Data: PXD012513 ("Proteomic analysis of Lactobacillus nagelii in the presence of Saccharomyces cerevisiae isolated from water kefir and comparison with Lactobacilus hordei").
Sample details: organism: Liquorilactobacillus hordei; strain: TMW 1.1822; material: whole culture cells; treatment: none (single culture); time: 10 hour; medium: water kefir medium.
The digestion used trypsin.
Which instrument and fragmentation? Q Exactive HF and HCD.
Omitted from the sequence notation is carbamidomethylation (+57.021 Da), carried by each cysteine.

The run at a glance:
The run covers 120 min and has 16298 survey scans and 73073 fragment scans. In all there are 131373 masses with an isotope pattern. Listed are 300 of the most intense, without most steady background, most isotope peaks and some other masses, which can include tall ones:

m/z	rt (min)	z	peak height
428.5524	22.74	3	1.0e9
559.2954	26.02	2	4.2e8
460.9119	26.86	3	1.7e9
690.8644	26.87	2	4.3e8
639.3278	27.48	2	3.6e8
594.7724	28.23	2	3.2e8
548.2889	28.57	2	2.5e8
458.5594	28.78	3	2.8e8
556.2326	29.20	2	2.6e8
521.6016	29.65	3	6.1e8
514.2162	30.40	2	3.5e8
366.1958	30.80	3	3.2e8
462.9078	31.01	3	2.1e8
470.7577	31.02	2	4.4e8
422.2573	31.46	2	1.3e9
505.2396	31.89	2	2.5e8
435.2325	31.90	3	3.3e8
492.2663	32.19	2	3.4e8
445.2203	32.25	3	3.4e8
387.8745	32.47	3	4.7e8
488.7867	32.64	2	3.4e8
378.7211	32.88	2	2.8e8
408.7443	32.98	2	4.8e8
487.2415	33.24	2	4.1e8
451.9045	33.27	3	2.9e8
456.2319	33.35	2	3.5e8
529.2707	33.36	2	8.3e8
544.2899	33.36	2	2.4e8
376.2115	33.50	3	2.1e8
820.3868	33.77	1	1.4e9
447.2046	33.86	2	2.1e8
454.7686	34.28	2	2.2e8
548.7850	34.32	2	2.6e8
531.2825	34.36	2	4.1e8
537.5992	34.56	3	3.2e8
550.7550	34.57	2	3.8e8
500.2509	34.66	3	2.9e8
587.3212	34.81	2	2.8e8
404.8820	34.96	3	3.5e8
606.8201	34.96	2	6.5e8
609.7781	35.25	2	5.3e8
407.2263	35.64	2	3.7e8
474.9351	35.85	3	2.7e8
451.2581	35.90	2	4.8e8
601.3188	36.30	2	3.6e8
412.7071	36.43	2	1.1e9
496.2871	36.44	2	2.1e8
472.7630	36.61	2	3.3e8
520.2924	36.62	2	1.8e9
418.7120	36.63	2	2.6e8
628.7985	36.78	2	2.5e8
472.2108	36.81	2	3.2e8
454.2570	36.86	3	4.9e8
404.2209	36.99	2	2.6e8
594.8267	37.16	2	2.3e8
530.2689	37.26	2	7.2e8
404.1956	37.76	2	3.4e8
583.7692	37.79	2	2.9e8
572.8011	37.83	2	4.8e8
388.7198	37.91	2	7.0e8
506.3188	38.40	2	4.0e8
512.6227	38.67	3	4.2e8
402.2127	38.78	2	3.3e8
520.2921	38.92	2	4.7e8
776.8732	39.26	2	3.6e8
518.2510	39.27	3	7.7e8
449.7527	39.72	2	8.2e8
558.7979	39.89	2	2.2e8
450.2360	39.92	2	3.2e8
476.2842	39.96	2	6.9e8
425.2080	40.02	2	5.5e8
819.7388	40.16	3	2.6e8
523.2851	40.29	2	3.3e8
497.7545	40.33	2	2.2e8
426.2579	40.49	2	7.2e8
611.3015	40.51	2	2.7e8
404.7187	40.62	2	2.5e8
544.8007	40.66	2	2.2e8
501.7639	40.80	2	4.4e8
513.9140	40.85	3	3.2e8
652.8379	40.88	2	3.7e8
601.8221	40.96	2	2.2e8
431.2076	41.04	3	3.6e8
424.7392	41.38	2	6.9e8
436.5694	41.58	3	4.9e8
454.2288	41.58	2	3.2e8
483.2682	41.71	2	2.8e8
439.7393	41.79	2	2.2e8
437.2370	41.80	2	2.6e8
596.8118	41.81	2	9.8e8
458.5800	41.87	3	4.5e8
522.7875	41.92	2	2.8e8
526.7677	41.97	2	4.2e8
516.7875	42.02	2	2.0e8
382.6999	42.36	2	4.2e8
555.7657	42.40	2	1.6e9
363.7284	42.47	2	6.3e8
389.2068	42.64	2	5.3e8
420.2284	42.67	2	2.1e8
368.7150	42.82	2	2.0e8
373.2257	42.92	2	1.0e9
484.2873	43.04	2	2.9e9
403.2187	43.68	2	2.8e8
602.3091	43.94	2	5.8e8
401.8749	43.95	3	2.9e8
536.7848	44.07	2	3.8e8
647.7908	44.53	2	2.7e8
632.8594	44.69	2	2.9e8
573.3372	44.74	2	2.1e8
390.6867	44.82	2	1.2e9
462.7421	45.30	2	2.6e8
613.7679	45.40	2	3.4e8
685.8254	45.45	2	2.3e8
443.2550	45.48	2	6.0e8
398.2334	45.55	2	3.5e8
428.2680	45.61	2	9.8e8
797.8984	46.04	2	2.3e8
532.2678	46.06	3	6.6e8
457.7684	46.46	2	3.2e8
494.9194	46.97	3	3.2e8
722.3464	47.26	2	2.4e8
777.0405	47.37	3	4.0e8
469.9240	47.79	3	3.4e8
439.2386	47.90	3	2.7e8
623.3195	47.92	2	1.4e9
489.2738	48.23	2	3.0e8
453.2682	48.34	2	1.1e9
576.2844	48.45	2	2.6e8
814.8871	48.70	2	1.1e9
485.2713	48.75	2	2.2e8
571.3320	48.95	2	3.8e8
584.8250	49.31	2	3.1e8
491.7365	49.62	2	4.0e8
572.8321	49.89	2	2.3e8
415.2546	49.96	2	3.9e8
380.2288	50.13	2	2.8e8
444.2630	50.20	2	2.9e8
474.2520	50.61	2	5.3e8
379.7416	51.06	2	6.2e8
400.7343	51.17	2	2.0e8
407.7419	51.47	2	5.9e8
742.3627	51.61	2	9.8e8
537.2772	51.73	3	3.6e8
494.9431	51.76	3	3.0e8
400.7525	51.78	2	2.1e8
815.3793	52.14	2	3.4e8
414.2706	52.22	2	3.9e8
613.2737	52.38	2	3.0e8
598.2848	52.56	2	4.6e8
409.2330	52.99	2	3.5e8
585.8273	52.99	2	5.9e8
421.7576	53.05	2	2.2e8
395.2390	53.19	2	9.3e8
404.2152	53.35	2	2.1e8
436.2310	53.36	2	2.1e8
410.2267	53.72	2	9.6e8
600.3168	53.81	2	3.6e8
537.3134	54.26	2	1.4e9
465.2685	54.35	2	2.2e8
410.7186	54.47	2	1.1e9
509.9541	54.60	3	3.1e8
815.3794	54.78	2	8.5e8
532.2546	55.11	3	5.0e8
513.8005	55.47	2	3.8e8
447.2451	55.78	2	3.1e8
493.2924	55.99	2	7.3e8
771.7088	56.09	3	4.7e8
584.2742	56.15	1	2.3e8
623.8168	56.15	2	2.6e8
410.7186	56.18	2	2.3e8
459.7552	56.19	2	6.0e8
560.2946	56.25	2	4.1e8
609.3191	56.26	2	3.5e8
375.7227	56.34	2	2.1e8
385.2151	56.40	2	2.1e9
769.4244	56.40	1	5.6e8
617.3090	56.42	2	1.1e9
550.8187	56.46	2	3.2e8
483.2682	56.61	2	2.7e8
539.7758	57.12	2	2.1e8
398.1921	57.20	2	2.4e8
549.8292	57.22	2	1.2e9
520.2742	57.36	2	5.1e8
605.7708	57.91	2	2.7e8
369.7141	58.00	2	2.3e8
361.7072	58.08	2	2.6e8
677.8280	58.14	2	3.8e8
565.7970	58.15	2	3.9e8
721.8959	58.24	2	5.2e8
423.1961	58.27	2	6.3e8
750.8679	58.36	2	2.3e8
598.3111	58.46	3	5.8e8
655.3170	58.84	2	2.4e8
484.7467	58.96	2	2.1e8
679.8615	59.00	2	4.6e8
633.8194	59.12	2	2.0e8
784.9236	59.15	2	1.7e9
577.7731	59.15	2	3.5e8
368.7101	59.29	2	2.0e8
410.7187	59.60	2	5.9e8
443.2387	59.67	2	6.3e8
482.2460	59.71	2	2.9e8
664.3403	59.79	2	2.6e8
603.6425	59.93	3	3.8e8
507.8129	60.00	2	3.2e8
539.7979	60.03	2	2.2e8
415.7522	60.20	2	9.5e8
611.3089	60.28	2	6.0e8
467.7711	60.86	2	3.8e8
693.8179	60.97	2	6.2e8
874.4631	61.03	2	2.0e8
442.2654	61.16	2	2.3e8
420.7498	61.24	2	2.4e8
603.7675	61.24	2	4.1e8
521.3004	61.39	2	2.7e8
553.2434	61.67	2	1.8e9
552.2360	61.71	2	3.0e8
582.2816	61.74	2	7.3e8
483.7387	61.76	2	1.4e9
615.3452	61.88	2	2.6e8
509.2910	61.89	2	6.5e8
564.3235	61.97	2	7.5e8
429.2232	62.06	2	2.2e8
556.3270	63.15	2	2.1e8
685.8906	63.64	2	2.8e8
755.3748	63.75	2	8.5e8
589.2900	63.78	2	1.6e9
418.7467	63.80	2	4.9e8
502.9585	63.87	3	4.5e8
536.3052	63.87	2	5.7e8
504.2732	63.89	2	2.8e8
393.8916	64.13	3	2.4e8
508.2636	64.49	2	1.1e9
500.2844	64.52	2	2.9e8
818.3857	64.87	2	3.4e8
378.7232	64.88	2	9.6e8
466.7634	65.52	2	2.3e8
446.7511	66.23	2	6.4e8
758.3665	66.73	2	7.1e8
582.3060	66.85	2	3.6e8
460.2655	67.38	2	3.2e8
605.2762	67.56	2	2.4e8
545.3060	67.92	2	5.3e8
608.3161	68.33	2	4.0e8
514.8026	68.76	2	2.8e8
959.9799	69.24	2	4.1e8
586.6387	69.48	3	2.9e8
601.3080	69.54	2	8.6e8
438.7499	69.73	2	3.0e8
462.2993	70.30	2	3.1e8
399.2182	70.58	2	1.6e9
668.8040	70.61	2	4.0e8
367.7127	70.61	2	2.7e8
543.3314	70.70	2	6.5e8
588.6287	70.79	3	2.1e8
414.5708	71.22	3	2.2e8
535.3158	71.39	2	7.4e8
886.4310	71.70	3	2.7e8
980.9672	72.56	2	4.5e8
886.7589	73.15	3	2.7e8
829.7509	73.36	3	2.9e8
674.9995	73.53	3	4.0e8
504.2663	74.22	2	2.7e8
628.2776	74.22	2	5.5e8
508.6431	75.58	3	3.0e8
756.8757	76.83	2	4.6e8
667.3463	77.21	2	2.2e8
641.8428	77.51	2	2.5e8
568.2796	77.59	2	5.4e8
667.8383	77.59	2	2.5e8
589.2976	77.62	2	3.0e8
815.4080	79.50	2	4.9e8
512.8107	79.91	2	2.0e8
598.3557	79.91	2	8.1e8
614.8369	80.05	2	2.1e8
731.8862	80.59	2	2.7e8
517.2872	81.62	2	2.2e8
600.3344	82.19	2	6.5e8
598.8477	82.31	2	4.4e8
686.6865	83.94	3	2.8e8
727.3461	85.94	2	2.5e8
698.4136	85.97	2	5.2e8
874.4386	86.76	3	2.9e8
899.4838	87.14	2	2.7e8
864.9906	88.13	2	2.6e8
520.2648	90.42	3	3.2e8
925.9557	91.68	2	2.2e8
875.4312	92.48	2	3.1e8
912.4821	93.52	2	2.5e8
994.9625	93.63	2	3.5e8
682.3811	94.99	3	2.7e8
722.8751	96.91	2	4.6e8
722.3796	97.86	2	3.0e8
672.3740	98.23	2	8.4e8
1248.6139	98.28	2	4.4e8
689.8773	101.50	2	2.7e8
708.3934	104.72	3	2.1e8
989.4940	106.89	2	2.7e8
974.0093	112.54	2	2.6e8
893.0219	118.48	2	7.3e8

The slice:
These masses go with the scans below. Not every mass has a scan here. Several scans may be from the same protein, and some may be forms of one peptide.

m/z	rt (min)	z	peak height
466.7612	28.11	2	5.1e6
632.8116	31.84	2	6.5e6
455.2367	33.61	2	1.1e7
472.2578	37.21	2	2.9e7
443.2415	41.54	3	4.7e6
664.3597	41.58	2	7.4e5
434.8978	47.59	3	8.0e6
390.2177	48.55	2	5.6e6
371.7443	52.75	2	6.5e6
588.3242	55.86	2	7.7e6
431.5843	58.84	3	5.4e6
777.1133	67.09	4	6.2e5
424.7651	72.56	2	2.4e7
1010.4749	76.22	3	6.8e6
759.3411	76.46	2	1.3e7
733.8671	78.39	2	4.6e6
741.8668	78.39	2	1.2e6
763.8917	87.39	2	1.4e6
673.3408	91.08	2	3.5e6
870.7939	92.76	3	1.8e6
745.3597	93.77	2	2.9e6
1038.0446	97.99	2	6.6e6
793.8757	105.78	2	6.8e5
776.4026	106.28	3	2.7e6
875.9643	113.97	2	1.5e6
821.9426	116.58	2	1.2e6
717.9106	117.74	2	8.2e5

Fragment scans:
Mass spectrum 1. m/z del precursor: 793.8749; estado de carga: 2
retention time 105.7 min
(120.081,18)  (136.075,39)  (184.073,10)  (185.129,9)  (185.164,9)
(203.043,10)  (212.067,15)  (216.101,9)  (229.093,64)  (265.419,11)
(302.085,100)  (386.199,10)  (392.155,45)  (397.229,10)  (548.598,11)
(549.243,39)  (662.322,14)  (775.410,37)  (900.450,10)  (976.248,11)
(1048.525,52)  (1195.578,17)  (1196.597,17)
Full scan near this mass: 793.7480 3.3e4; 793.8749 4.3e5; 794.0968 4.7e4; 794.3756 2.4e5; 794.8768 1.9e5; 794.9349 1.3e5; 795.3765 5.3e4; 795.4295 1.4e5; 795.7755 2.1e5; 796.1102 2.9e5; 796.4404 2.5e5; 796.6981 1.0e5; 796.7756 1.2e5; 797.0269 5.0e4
Assignments:
549.243	y4
662.322	y5 +L
775.410	y6 +L
1048.525	y8 +SW
1195.578	y9 +F
229.093	b2 +NN
392.155	b3 +Y
212.067	b2-NH3
120.081	immonium F
136.075	immonium Y
Sequence: NNYFSWLLNQCK [very strong]

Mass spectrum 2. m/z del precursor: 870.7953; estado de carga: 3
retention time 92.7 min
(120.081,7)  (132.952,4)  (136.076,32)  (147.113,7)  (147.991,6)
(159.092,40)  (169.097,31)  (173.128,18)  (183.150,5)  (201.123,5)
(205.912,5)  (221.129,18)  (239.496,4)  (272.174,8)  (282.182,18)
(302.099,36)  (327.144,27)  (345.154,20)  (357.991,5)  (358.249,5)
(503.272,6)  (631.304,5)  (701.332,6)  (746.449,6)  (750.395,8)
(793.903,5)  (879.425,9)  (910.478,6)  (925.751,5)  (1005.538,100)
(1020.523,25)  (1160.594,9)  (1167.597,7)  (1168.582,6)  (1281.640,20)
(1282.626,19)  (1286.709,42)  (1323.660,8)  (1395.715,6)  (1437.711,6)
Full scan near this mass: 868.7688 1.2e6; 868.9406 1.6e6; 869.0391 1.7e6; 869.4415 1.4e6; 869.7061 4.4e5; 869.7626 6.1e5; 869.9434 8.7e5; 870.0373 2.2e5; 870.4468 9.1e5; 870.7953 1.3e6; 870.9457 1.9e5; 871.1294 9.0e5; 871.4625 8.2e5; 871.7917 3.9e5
Assignments:
272.174	y2 +PR
1005.538	y9
503.272	y9++
1286.709	y12 +PAI
879.425	b8
1160.594	b11 +PIA
1323.660	b12 +Y
221.129	a2
169.097	int. PA
173.128	int. TV-CO
201.123	int. TV
282.182	int. PIA
120.081	immonium F
136.076	immonium Y
Sequence: TFTGKTDQPIAYPAIPSTVFTTPR selected as M+1 [weak]

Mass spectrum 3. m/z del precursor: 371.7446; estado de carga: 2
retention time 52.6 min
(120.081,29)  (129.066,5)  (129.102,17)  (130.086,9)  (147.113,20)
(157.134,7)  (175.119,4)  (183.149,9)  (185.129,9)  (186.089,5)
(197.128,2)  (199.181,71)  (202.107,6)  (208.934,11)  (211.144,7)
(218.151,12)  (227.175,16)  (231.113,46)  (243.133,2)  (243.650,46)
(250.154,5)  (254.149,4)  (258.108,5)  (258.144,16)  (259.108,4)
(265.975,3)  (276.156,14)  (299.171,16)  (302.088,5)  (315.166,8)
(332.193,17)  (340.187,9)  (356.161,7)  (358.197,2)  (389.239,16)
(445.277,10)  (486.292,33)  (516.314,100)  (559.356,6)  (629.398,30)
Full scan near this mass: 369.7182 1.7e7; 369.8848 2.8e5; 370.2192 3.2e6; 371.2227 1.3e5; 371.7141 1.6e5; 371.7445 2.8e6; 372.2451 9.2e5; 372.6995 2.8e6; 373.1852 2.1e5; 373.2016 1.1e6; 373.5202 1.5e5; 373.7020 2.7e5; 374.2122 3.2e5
Assignments:
147.113	y1 +K
218.151	y2 +A
332.193	y3 +N
445.277	y4 +L
516.314	y5 +A
629.398	y6 +L
227.175	b2 +LL
129.102	y1-H2O
130.086	y1-NH3
315.166	y3-NH3
199.181	a2
157.134	int. LA-CO
185.129	int. LA
186.089	int. NA
299.171	int. ALN
Sequence: LLALNAK [very strong]

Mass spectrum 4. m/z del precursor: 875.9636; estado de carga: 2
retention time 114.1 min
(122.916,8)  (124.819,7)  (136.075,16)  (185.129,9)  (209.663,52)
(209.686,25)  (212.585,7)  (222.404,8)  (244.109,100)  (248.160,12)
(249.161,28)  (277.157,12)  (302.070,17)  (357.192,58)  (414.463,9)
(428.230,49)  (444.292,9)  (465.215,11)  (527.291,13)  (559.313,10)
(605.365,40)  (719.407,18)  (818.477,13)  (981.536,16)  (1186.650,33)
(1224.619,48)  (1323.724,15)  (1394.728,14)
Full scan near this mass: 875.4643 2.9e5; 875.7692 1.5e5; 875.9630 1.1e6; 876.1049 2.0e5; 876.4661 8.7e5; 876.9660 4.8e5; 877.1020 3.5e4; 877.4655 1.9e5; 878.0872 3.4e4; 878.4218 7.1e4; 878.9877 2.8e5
Assignments:
248.160	y2 +TK
605.365	y5 +PFL
719.407	y6 +N
818.477	y7 +V
981.536	y8 +Y
1224.619	y10 +DQ
1394.728	y12 +AV
244.109	b2 +GW
357.192	b3 +L
428.230	b4 +A
527.291	b5 +V
185.129	int. LA
136.075	immonium Y
Sequence: GWLAVDQYVNPFLTK [very strong]

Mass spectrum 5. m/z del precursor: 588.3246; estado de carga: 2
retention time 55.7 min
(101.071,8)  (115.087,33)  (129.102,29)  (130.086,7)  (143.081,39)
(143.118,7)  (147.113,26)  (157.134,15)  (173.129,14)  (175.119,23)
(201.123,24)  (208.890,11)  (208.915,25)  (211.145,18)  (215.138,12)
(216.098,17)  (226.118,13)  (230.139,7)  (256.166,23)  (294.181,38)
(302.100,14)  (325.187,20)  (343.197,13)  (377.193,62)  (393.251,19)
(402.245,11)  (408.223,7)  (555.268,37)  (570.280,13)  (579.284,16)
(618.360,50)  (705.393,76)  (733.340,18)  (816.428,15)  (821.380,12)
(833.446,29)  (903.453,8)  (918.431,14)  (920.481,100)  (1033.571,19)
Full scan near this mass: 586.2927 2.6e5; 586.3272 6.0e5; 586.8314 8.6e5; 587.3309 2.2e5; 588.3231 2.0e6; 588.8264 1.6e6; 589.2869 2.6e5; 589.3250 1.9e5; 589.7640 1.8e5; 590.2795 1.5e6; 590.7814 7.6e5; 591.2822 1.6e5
Assignments:
147.113	y1 +K
294.181	y2 +F
393.251	y3 +V
618.360	y5 +PQ
705.393	y6 +S
833.446	y7 +Q
920.481	y8 +S
1033.571	y9 +L
143.081	b2 +AA
256.166	b3 +L
343.197	b4 +S
129.102	y1-H2O
130.086	y1-NH3
816.428	y7-NH3
408.223	y7-H2O++
903.453	y8-NH3
325.187	b4-H2O
115.087	a2
173.129	int. LS-CO
201.123	int. LS
216.098	int. SQ
226.118	int. PQ
101.071	immonium Q
Sequence: AALSQSPQVFK [very strong]

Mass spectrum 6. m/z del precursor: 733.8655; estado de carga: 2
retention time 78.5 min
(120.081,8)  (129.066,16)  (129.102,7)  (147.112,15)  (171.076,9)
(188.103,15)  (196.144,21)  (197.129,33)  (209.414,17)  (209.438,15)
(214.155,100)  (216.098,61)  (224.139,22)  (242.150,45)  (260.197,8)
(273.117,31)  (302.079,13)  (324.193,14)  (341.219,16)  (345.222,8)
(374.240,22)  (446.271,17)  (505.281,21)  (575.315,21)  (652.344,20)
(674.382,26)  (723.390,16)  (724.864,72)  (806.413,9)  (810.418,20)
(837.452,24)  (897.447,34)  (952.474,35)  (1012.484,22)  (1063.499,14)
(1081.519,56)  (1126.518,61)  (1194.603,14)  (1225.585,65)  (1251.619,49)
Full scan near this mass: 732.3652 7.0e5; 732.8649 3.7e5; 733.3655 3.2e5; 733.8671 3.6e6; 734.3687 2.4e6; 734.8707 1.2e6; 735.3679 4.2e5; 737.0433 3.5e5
Assignments:
147.112	y1 +K
260.197	y2 +L
374.240	y3 +N
505.281	y4 +M
652.344	y5 +F
723.390	y6 +A
810.418	y7 +S
897.447	y8 +S
1012.484	y9 +D
1126.518	y10 +N
1225.585	y11 +V
242.150	b2 +QI
341.219	b3 +V
129.102	y1-H2O
224.139	b2-H2O
324.193	b3-NH3
214.155	a2
724.864	prec-H2O++
120.081	immonium F
Sequence: QIVNDSSAFMNLK [very strong]

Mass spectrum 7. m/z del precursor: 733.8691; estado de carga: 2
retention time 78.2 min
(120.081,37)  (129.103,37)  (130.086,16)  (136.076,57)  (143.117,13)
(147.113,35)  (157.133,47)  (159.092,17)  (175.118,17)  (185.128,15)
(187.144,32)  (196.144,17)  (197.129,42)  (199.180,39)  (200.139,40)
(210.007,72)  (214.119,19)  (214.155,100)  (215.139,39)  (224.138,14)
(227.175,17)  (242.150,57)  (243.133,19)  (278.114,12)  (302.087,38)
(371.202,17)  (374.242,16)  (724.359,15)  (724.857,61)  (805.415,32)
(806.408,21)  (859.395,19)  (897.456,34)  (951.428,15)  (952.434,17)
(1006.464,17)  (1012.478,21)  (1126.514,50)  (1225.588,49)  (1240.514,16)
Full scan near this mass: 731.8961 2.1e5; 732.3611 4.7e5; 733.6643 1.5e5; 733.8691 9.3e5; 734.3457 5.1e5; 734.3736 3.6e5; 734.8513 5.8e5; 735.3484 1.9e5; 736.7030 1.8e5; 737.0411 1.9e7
Same precursor as scan 6 and at about the same time. The peaks in common include scan 6's b2, y1, y3, y8, y9, y10 and y11.
Assignments:
147.113	y1 +K
374.242	y3 +NL
897.456	y8
1012.478	y9 +D
1126.514	y10 +N
1225.588	y11 +V
242.150	b2 +QI
129.103	y1-H2O
130.086	y1-NH3
224.138	b2-H2O
214.155	a2
724.857	prec-H2O++
120.081	immonium F
Sequence: QIVNDSSAFMNLK [very strong]

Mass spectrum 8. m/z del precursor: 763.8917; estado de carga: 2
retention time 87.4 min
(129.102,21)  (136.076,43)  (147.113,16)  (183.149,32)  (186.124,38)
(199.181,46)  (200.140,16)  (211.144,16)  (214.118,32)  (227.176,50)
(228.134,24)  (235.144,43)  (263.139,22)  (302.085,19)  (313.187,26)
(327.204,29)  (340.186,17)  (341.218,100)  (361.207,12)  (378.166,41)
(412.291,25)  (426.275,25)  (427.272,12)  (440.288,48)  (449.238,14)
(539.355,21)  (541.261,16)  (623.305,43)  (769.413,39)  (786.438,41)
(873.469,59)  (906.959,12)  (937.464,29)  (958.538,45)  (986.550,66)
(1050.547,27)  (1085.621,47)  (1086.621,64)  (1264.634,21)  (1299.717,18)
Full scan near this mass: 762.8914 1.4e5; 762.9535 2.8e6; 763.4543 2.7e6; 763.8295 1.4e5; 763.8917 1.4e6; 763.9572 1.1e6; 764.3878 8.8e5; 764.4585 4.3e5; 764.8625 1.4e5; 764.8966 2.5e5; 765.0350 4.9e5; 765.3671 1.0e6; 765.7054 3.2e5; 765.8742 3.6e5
Assignments:
147.113	y1 +K
623.305	y5
937.464	y8 +SNL
1050.547	y9 +L
1264.634	y11 +DV
263.139	b2 +YV
378.166	b3 +D
129.102	y1-H2O
235.144	a2
340.186	int. LPE
136.076	immonium Y
Sequence: YVDVLSNLPEYSK [very strong]
Apparently also in the isolation window: ILNVVISPQTVDVK (2+, m/z 762.95): b2 227.176, b3 341.218, y3 361.207, b4 440.288, b5 539.355, y7 786.438, y8 873.469, y9 986.550, y10 1085.621

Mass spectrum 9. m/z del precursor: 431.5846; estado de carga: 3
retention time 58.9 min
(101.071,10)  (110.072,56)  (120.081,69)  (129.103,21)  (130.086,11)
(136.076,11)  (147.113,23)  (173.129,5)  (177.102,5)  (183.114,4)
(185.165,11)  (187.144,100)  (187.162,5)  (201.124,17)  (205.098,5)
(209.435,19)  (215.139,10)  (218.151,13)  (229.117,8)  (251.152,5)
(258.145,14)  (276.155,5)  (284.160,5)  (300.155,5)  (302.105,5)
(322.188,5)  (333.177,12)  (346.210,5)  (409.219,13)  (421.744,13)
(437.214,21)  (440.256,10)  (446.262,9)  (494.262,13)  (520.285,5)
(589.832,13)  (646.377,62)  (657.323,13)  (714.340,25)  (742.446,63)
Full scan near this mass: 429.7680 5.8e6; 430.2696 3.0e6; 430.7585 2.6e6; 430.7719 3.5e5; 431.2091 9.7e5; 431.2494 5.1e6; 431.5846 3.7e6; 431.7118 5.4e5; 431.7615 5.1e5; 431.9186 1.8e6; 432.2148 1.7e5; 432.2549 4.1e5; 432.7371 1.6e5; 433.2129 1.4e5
Assignments:
147.113	y1 +K
346.210	y3 +AQ
742.446	y7
440.256	y8++ +H
589.832	y11++ +DAL
229.117	b2 +ID
300.155	b3 +A
129.103	y1-H2O
130.086	y1-NH3
258.145	y2-NH3
201.124	a2
646.377	prec++
284.160	int. PSV
322.188	int. ALH
437.214	int. DALH
101.071	immonium Q
110.072	immonium H
Sequence: IDALHPSVLAQK selected as M+1 [very strong]

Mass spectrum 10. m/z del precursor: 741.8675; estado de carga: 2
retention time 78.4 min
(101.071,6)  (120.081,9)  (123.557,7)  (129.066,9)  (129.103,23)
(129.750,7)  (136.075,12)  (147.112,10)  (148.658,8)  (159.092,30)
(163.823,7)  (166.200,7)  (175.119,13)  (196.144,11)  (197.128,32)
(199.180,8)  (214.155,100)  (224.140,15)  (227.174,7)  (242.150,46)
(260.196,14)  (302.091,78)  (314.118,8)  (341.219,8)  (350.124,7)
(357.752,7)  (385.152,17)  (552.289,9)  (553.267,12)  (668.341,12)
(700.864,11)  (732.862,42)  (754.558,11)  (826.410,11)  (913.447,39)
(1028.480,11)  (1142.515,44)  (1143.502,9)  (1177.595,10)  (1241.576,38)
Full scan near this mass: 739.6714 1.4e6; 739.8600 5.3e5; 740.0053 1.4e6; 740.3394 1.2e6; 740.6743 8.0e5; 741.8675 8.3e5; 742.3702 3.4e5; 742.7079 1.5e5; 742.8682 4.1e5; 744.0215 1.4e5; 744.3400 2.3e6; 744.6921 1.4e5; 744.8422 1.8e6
Against scan 7, the neutral mass is about 16.00 Da heavier. Shared peaks include scan 7's b2 and y1. Shifted by that mass: that scan's y8 to 913.447, y9 to 1028.480, y10 to 1142.515, y11 to 1241.576.
Assignments:
147.112	y1 +K
260.196	y2 +L
668.341	y5 +FM(ox)N
826.410	y7 +SA
913.447	y8 +S
1028.480	y9 +D
1142.515	y10 +N
1241.576	y11 +V
242.150	b2 +QI
341.219	b3 +V
129.103	y1-H2O
224.140	b2-H2O
553.267	b5-NH3
101.071	a1
214.155	a2
732.862	prec-H2O++
120.081	immonium F
Sequence: QIVNDSSAFM(ox)NLK [very strong]

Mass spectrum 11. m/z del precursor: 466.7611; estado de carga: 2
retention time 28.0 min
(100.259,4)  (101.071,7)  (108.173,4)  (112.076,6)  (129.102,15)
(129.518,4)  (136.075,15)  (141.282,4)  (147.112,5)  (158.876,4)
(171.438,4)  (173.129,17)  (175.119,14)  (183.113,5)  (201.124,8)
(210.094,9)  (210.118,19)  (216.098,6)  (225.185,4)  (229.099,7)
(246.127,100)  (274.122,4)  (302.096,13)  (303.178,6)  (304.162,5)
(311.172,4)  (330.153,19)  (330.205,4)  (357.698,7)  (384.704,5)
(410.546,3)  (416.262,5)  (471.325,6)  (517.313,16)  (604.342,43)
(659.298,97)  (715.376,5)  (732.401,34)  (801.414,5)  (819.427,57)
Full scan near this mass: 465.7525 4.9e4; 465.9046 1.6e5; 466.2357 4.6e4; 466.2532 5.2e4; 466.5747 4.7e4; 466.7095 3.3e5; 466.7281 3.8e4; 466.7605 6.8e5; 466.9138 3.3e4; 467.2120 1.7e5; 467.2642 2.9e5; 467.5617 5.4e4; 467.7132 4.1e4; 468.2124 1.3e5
Assignments:
175.119	y1 +R
303.178	y2 +Q
416.262	y3 +I
517.313	y4 +T
604.342	y5 +S
732.401	y6 +Q
819.427	y7 +S
201.124	b2 +IS
715.376	y6-NH3
357.698	y6-H2O++
183.113	b2-H2O
311.172	b3-H2O
173.129	a2
101.071	immonium Q
Sequence: ISQSTIQR [very strong]

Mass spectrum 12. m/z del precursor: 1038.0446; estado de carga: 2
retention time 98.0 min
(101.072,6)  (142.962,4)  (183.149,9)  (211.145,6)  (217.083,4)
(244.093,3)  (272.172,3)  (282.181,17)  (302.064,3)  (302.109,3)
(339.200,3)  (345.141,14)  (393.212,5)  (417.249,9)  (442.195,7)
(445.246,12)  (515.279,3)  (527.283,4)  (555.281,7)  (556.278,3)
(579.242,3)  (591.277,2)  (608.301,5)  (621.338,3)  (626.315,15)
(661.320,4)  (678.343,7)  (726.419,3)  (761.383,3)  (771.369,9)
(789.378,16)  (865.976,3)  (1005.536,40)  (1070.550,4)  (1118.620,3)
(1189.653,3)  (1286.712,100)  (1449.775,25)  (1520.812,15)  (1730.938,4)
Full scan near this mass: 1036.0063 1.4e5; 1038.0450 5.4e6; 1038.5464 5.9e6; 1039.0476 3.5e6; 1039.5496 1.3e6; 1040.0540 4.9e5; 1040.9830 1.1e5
Assignments:
272.172	y2 +PR
621.338	y5 +FTT
1005.536	y9
1118.620	y10 +I
1189.653	y11 +A
1286.712	y12 +P
1449.775	y13 +Y
1520.812	y14 +A
1730.938	y16 +PI
865.976	y16++
217.083	b2 +TD
345.141	b3 +Q
442.195	b4 +P
555.281	b5 +I
626.315	b6 +A
789.378	b7 +Y
1070.550	b10 +PAI
608.301	b6-H2O
771.369	b7-H2O
527.283	a5
761.383	a7
183.149	int. PI-CO
211.145	int. PI
244.093	int. DQ
282.181	int. PIA
339.200	int. QPI
445.246	int. PIAY
101.072	immonium Q
Sequence: TDQPIAYPAIPSTVFTTPR [very strong]

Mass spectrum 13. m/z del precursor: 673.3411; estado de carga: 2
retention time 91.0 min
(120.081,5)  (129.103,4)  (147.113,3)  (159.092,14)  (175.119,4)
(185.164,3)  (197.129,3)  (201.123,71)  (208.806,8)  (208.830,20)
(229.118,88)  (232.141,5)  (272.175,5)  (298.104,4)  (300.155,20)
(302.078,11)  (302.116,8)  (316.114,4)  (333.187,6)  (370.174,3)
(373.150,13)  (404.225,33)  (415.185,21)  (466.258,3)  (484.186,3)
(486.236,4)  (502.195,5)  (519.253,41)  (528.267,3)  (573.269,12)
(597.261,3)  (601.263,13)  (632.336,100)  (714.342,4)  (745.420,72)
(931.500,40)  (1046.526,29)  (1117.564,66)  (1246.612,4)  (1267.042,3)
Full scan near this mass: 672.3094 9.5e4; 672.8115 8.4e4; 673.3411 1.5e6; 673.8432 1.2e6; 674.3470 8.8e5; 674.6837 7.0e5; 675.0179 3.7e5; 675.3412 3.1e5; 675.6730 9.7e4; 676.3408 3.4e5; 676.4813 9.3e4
Assignments:
175.119	y1 +R
232.141	y2 +G
333.187	y3 +T
404.225	y4 +A
519.253	y5 +D
632.336	y6 +L
745.420	y7 +I
931.500	y8 +W
466.258	y8++
1046.526	y9 +D
1117.564	y10 +A
1246.612	y11 +E
229.118	b2 +VE
300.155	b3 +A
415.185	b4 +D
601.263	b5 +W
714.342	b6 +I
201.123	a2
573.269	a5
298.104	int. EAD-H2O
302.116	int. DW
316.114	int. EAD
373.150	int. ADW
486.236	int. ADWI
502.195	int. EADW
159.092	immonium W
Sequence: VEADWILDATGR [very strong]

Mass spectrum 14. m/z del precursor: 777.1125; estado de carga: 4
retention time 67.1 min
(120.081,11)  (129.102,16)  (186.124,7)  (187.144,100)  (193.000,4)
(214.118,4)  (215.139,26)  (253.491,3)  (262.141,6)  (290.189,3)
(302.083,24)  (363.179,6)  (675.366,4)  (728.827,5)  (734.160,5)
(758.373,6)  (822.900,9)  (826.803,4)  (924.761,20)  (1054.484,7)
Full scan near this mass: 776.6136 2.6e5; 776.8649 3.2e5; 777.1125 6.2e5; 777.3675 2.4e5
Assignments: no assignments
Sequence: not identified

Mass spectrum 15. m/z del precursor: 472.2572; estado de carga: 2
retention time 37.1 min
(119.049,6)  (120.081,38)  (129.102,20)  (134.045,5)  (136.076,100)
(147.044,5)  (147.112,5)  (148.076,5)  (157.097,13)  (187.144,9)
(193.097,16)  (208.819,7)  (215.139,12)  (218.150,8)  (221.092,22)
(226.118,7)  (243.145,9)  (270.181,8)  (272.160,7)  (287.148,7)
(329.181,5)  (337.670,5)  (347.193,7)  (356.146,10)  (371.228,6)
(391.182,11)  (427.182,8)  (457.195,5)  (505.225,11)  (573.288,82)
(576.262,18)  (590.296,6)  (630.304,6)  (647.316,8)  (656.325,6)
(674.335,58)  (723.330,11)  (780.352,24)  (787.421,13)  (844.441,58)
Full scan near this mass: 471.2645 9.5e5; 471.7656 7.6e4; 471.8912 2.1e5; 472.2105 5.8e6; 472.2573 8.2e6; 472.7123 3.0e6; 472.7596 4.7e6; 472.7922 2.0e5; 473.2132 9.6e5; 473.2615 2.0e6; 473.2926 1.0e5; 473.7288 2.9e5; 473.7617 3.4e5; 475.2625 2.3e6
Assignments:
147.112	y1 +K
218.150	y2 +A
347.193	y3 +E
573.288	y5 +PE
287.148	y5++
674.335	y6 +T
337.670	y6++
787.421	y7 +I
844.441	y8 +G
157.097	b2 +VG
270.181	b3 +I
371.228	b4 +T
329.181	y3-H2O
656.325	y6-H2O
129.102	a2
187.144	int. IT-CO
215.139	int. IT
272.160	int. GIT
356.146	int. PEE
427.182	int. PEEA
457.195	int. TPEE
Sequence: VGITPEEAK [very strong]
Apparently also in the isolation window: YGFANKED (2+, m/z 472.21): y1 134.045, b2 221.092, y3 391.182, y4 505.225, y5 576.262, y6 723.330, y7 780.352

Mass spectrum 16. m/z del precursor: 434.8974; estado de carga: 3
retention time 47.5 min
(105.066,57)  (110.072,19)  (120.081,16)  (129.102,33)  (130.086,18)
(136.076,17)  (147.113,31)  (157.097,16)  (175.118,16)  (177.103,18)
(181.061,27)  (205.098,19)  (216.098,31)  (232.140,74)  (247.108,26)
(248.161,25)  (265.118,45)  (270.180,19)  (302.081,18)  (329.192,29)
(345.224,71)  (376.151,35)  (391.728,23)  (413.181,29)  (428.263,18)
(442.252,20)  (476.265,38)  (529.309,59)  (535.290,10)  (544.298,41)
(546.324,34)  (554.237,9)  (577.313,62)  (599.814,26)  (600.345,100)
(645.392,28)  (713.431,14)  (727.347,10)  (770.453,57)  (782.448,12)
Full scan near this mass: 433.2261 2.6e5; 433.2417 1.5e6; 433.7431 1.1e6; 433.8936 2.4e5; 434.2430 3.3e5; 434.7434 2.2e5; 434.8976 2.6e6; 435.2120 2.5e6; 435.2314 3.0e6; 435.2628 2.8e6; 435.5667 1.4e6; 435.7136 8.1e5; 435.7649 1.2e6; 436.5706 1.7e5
Assignments:
147.113	y1 +K
248.161	y2 +T
546.324	y5 +ANL
645.392	y6 +V
782.448	y7 +H
391.728	y7++
442.252	y8++ +T
544.298	y10++ +GF
216.098	b2 +SQ
129.102	y1-H2O
130.086	y1-NH3
535.290	y10-H2O++
599.814	y11-NH3++
110.072	immonium H
120.081	immonium F
Sequence: SQGFTHVANLTK [very strong]
Apparently also in the isolation window: VGIATVGPR (2+, m/z 435.26): b2 157.097, y1 175.118, b3 270.180, y3 329.192, y4 428.263, y5 529.309, y6 600.345, y7 713.431, y8 770.453

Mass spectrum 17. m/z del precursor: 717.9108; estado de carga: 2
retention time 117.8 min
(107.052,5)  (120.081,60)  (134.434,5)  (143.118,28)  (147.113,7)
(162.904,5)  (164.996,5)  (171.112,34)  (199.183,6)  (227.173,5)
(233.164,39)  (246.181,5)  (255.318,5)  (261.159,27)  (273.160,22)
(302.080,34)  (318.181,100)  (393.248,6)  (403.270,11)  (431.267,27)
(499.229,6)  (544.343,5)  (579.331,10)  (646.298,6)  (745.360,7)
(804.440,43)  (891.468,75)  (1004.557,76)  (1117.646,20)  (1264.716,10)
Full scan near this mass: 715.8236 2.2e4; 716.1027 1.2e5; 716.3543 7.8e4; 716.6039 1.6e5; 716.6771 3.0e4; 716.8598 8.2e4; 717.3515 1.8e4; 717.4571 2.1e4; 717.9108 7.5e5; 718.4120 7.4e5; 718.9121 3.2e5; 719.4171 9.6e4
Assignments:
147.113	y1 +K
246.181	y2 +V
393.248	y3 +F
579.331	y4 +W
804.440	y6 +PQ
891.468	y7 +S
1004.557	y8 +I
1117.646	y9 +I
1264.716	y10 +F
171.112	b2 +AV
318.181	b3 +F
431.267	b4 +I
544.343	b5 +I
143.118	a2
403.270	a4
227.173	int. II
233.164	int. FI-CO
261.159	int. FI
499.229	int. SPQW
120.081	immonium F
Sequence: AVFIISPQWFVK [very strong]

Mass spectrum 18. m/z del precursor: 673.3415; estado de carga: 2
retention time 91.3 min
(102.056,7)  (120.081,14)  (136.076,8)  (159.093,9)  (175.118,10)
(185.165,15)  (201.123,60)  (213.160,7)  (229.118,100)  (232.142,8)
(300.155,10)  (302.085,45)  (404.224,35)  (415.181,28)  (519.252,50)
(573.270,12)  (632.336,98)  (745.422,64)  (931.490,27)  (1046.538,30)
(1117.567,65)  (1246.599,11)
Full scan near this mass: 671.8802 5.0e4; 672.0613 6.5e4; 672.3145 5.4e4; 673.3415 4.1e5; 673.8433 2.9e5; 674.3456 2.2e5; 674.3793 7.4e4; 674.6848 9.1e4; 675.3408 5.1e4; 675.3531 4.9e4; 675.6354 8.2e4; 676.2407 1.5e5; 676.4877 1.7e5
The same precursor as scan 13 and at about the same time. Recurring here: that scan's y4, y5, y6, y7, y8, y9, y10 and y11.
Assignments:
175.118	y1 +R
232.142	y2 +G
404.224	y4 +AT
519.252	y5 +D
632.336	y6 +L
745.422	y7 +I
931.490	y8 +W
1046.538	y9 +D
1117.567	y10 +A
1246.599	y11 +E
229.118	b2 +VE
300.155	b3 +A
415.181	b4 +D
201.123	a2
102.056	immonium E
159.093	immonium W
Sequence: VEADWILDATGR [very strong]

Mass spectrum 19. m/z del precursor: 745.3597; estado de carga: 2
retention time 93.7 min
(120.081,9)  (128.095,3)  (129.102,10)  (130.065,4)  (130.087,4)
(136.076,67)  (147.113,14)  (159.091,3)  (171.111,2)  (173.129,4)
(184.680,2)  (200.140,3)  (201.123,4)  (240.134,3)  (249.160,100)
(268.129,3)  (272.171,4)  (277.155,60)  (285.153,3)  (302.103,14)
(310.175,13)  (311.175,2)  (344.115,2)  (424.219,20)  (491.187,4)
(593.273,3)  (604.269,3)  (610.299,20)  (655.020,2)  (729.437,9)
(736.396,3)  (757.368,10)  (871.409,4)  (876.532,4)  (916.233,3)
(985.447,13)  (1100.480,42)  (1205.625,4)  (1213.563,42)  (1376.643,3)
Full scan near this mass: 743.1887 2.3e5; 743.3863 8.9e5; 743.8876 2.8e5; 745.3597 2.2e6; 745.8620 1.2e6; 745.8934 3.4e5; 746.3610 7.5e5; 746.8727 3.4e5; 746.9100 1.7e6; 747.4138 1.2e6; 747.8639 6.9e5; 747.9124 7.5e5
Assignments:
147.113	y1 +K
310.175	y2 +Y
424.219	y3 +N
610.299	y4 +W
757.368	y5 +F
871.409	y6 +N
985.447	y7 +N
1100.480	y8 +D
1213.563	y9 +I
277.155	b2 +LY
129.102	y1-H2O
130.087	y1-NH3
593.273	y4-NH3
249.160	a2
491.187	int. DNNF
120.081	immonium F
136.076	immonium Y
159.091	immonium W
Sequence: LYIDNNFWNYK [very strong]

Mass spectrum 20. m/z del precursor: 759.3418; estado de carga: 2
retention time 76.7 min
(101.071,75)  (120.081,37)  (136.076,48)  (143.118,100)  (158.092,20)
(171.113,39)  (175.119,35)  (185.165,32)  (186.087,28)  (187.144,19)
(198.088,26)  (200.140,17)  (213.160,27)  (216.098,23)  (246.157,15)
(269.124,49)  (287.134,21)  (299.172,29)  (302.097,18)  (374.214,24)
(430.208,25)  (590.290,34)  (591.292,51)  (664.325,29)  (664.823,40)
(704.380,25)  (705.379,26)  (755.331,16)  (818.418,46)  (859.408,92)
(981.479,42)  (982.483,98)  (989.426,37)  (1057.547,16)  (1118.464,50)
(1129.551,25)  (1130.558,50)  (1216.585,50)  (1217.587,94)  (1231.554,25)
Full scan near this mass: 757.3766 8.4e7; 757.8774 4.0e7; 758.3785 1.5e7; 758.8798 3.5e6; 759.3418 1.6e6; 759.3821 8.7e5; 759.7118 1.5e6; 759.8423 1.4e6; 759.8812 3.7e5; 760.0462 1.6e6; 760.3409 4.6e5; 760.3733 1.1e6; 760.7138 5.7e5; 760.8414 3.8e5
Assignments:
755.331	y7
989.426	y9 +SF
1118.464	y10 +E
1231.554	y11 +I
186.087	b2 +NA
287.134	b3 +T
269.124	b3-H2O
158.092	a2
120.081	immonium F
Sequence: NATIESFSDDFGSK [strong]

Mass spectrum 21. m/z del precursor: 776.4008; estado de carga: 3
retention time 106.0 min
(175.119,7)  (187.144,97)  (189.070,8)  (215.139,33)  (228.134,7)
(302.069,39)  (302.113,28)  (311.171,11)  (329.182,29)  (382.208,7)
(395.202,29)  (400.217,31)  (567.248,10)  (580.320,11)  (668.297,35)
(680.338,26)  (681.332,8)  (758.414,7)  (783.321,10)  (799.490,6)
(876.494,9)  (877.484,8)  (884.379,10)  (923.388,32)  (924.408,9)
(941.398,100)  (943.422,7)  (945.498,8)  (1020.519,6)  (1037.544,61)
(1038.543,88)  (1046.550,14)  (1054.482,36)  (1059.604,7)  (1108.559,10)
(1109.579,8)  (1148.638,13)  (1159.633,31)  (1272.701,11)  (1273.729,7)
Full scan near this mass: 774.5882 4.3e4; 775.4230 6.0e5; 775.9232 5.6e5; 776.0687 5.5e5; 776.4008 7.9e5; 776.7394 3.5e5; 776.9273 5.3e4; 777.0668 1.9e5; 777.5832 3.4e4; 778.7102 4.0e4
Assignments: no assignments
Sequence: no confident match

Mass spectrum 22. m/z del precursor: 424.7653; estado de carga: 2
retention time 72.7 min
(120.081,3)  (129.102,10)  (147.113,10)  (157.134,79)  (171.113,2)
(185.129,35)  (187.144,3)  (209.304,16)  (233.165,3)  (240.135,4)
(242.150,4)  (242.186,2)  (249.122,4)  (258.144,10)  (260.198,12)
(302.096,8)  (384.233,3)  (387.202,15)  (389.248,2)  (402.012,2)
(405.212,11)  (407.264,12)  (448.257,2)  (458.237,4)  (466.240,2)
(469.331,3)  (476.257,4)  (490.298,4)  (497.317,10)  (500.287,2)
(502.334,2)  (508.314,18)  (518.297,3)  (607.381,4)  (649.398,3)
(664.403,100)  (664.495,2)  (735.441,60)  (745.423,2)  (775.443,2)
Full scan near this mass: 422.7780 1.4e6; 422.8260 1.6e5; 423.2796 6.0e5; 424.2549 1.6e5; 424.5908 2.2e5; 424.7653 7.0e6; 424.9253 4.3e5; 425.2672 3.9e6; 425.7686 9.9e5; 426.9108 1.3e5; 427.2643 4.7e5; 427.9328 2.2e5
Assignments:
147.113	y1 +K
260.198	y2 +I
407.264	y3 +F
508.314	y4 +T
607.381	y5 +V
664.403	y6 +G
735.441	y7 +A
185.129	b2 +LA
242.150	b3 +G
129.102	y1-H2O
242.186	y2-H2O
490.298	y4-H2O
157.134	a2
240.135	int. GVT-H2O
249.122	int. TF
258.144	int. GVT
405.212	int. GVTF
120.081	immonium F
Sequence: LAGVTFIK [very strong]

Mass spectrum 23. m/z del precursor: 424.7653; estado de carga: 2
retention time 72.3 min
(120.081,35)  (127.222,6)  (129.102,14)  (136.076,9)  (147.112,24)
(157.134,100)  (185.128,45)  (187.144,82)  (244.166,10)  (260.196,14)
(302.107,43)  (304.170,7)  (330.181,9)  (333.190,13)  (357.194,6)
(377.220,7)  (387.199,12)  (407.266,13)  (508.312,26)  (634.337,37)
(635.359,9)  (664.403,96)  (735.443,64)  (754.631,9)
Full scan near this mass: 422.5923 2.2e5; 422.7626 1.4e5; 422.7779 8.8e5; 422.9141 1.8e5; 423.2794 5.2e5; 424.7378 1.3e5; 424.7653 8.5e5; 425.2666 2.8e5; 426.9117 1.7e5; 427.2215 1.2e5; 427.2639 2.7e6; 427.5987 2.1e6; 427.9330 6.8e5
The same precursor as scan 22 and at about the same time. Shared peaks include that scan's b2, y1, y2, y3, y4, y6 and y7.
Assignments:
147.112	y1 +K
260.196	y2 +I
407.266	y3 +F
508.312	y4 +T
664.403	y6 +GV
735.443	y7 +A
185.128	b2 +LA
129.102	y1-H2O
157.134	a2
120.081	immonium F
Sequence: LAGVTFIK [very strong]

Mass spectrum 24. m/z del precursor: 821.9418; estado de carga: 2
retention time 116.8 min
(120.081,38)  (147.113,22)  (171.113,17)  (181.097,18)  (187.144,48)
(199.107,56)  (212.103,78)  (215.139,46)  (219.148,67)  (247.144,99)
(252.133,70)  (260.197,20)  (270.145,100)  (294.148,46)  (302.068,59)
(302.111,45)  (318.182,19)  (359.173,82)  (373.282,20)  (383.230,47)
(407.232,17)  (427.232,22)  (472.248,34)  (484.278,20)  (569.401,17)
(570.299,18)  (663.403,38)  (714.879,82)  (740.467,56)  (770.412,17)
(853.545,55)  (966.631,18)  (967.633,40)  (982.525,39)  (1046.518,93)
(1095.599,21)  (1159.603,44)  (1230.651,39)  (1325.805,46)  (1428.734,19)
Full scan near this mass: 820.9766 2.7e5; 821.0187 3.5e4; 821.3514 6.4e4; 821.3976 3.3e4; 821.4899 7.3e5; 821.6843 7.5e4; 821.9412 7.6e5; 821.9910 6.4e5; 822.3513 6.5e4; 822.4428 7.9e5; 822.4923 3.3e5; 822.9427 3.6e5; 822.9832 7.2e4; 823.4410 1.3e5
Assignments:
147.113	y1 +K
294.148	y2 +M(ox)
407.232	y3 +L
570.299	y4 +Y
770.412	y6 +SL
1046.518	y8 +FE
1159.603	y9 +I
1230.651	y10 +A
1428.734	y12 +PT
714.879	y12++
215.139	b2 +LT
484.278	b5 +PTA
982.525	y8-CH4SO
187.144	a2
252.133	int. PTA-H2O
270.145	int. PTA
383.230	int. PTAI
120.081	immonium F
Sequence: LTPTAIFESLYLM(ox)K [very strong]
Apparently also in the isolation window: VFAPNFILGNPVILK (2+, m/z 821.49): b2 247.144, y2 260.197, b3 318.182, y3 373.282, y5 569.401, y7 740.467, y8 853.545, y9 966.631

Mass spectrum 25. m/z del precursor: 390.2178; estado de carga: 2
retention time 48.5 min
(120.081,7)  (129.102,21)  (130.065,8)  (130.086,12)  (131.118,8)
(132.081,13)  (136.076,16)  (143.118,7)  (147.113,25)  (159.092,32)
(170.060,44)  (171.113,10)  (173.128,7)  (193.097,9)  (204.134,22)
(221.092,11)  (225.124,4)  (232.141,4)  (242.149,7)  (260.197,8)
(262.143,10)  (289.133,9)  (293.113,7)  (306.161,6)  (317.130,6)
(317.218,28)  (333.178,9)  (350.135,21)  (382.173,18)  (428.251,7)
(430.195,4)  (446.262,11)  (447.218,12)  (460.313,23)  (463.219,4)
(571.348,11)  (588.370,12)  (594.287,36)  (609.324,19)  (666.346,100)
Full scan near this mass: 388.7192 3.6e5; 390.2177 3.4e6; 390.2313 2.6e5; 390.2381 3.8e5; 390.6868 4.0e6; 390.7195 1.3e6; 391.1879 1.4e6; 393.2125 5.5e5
Assignments:
147.113	y1 +K
204.134	y2 +G
317.218	y3 +L
446.262	y4 +E
609.324	y5 +Y
666.346	y6 +G
171.113	b2 +IG
463.219	b4 +YE
129.102	y1-H2O
130.086	y1-NH3
428.251	y4-H2O
143.118	a2
193.097	int. GY-CO
221.092	int. GY
293.113	int. YE
350.135	int. GYE
136.076	immonium Y
Sequence: IGYELGK [very strong]

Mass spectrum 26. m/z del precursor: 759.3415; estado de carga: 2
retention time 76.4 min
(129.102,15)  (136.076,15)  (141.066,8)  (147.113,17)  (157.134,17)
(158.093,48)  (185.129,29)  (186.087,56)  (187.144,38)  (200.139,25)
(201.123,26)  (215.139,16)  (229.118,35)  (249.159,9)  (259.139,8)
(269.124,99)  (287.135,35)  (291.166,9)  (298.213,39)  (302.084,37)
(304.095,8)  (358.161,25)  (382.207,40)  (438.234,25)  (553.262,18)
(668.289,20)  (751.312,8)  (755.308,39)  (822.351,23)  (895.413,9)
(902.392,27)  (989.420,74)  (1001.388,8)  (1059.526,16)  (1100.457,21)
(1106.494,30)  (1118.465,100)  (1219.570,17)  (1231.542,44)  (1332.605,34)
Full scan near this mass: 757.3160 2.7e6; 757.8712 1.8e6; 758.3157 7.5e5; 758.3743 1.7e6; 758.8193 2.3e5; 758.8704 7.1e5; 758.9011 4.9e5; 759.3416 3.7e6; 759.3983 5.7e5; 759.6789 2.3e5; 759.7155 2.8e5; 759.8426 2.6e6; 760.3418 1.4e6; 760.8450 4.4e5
The same precursor as scan 20 and at about the same time. Recurring here: scan 20's b2, b3, y9, y10 and y11.
Assignments:
147.113	y1 +K
291.166	y3 +GS
438.234	y4 +F
553.262	y5 +D
668.289	y6 +D
902.392	y8 +FS
989.420	y9 +S
1118.465	y10 +E
1231.542	y11 +I
1332.605	y12 +T
186.087	b2 +NA
287.135	b3 +T
129.102	y1-H2O
1100.457	y10-H2O
269.124	b3-H2O
382.207	b4-H2O
158.093	a2
259.139	a3
187.144	int. TI-CO
215.139	int. TI
Sequence: NATIESFSDDFGSK [very strong]

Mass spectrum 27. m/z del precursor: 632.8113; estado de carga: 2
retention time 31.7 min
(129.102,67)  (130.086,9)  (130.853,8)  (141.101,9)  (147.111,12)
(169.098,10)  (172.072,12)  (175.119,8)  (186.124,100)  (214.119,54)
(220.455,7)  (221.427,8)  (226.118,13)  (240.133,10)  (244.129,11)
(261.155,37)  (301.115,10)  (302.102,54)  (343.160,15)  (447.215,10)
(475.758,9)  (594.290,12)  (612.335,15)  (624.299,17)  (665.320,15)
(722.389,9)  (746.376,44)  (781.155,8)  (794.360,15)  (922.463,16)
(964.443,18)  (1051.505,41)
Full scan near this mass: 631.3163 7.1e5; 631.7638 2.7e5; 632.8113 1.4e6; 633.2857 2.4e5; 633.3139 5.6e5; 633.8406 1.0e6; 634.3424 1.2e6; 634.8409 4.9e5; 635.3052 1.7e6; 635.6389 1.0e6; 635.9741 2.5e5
Assignments:
147.111	y1 +K
261.155	y2 +N
447.215	y4 +GE
594.290	y5 +F
665.320	y6 +A
794.360	y7 +E
922.463	y8 +K
1051.505	y9 +E
214.119	b2 +NV
343.160	b3 +E
129.102	y1-H2O
130.086	y1-NH3
244.129	y2-NH3
186.124	a2
624.299	prec-NH3++
301.115	int. GEN
Sequence: NVEKEAFGENK [very strong]

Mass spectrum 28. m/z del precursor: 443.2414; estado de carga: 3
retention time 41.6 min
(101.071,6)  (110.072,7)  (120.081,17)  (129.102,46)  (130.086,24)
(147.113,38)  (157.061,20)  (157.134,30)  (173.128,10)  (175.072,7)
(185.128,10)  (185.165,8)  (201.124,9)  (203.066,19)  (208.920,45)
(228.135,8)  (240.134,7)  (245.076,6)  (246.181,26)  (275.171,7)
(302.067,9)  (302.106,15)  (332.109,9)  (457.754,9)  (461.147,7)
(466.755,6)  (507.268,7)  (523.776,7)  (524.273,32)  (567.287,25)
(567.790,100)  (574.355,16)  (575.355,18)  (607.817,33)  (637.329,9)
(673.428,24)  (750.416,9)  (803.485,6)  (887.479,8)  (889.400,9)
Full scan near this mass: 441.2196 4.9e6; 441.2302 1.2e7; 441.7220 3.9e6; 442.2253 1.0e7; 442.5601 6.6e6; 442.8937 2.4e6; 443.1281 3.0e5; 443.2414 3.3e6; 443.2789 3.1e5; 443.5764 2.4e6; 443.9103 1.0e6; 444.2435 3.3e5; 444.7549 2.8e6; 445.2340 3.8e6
Assignments:
147.113	y1 +K
275.171	y2 +Q
637.329	y5 +TNF
750.416	y6 +L
887.479	y7 +H
607.817	y11++
185.128	b2 +IA
129.102	y1-H2O
130.086	y1-NH3
157.134	a2
101.071	immonium Q
110.072	immonium H
120.081	immonium F
Sequence: IAAGQHLTNFQK [very strong]

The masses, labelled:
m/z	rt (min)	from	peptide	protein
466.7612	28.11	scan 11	ISQSTIQR	Protein DltD (A0A3S6QSX0)
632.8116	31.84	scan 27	NVEKEAFGENK	Glutathione reductase (A0A3S6QRC3)
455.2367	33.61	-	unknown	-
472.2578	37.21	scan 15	VGITPEEAK	Glutathione reductase (A0A3S6QRC3)
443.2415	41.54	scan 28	IAAGQHLTNFQK	Protein DltD (A0A3S6QSX0)
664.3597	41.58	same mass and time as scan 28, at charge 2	IAAGQHLTNFQK	Protein DltD (A0A3S6QSX0)
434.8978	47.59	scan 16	SQGFTHVANLTK	Protein DltD (A0A3S6QSX0)
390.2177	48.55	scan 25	IGYELGK	Protein DltD (A0A3S6QSX0)
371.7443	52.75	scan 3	LLALNAK	Protein DltD (A0A3S6QSX0)
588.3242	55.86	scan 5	AALSQSPQVFK	Protein DltD (A0A3S6QSX0)
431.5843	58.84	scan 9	IDALHPSVLAQK selected as M+1	Protein DltD (A0A3S6QSX0)
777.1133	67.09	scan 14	unknown	-
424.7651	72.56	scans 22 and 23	LAGVTFIK	Glutathione reductase (A0A3S6QRC3)
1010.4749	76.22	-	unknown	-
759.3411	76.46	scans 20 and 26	NATIESFSDDFGSK	Glutathione reductase (A0A3S6QRC3)
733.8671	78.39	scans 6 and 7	QIVNDSSAFMNLK	Glutathione reductase (A0A3S6QRC3)
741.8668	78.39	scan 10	QIVNDSSAFM(ox)NLK	Glutathione reductase (A0A3S6QRC3)
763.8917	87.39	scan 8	YVDVLSNLPEYSK	Nicotinamide mononucleotide transporter (A0A3S6QR87)
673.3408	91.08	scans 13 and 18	VEADWILDATGR	Glutathione reductase (A0A3S6QRC3)
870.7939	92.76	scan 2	TFTGKTDQPIAYPAIPSTVFTTPR selected as M+1 (uncertain)	Glutathione reductase (A0A3S6QRC3), if the peptide is right
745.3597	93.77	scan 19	LYIDNNFWNYK	Protein DltD (A0A3S6QSX0)
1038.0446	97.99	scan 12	TDQPIAYPAIPSTVFTTPR	Glutathione reductase (A0A3S6QRC3)
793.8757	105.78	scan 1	NNYFSWLLNQCK	Nicotinamide mononucleotide transporter (A0A3S6QR87)
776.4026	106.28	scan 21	unknown	-
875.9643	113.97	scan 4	GWLAVDQYVNPFLTK	Protein DltD (A0A3S6QSX0)
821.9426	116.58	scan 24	LTPTAIFESLYLM(ox)K	Glutathione reductase (A0A3S6QRC3)
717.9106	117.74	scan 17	AVFIISPQWFVK	Protein DltD (A0A3S6QSX0)

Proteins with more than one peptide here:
- Scans 1 and 8: 2 peptides of Nicotinamide mononucleotide transporter (BSQ49_00055, A0A3S6QR87, Liquorilactobacillus hordei). These scans cover residues 5-17 and 22-33 of its 255 residues.
- Scans 3, 4, 5, 9, 11, 16, 17, 19, 25 and 28: 10 peptides of Protein DltD (BSQ49_03775, A0A3S6QSX0, Liquorilactobacillus hordei). These scans cover residues 34-52, 77-88, 124-135, 172-178, 191-202, 250-256, 264-274, 349-360 and 378-392 of its 415 residues.
- Scans 6, 7, 10, 12, 13, 15, 18, 20, 22, 23, 24, 26 and 27: 8 peptides of Glutathione reductase (BSQ49_10665, A0A3S6QRC3, Liquorilactobacillus hordei). These scans cover residues 152-164, 220-241, 251-262, 310-323, 329-347, 351-359 and 378-388 of its 445 residues. Scan 2 may belong here too.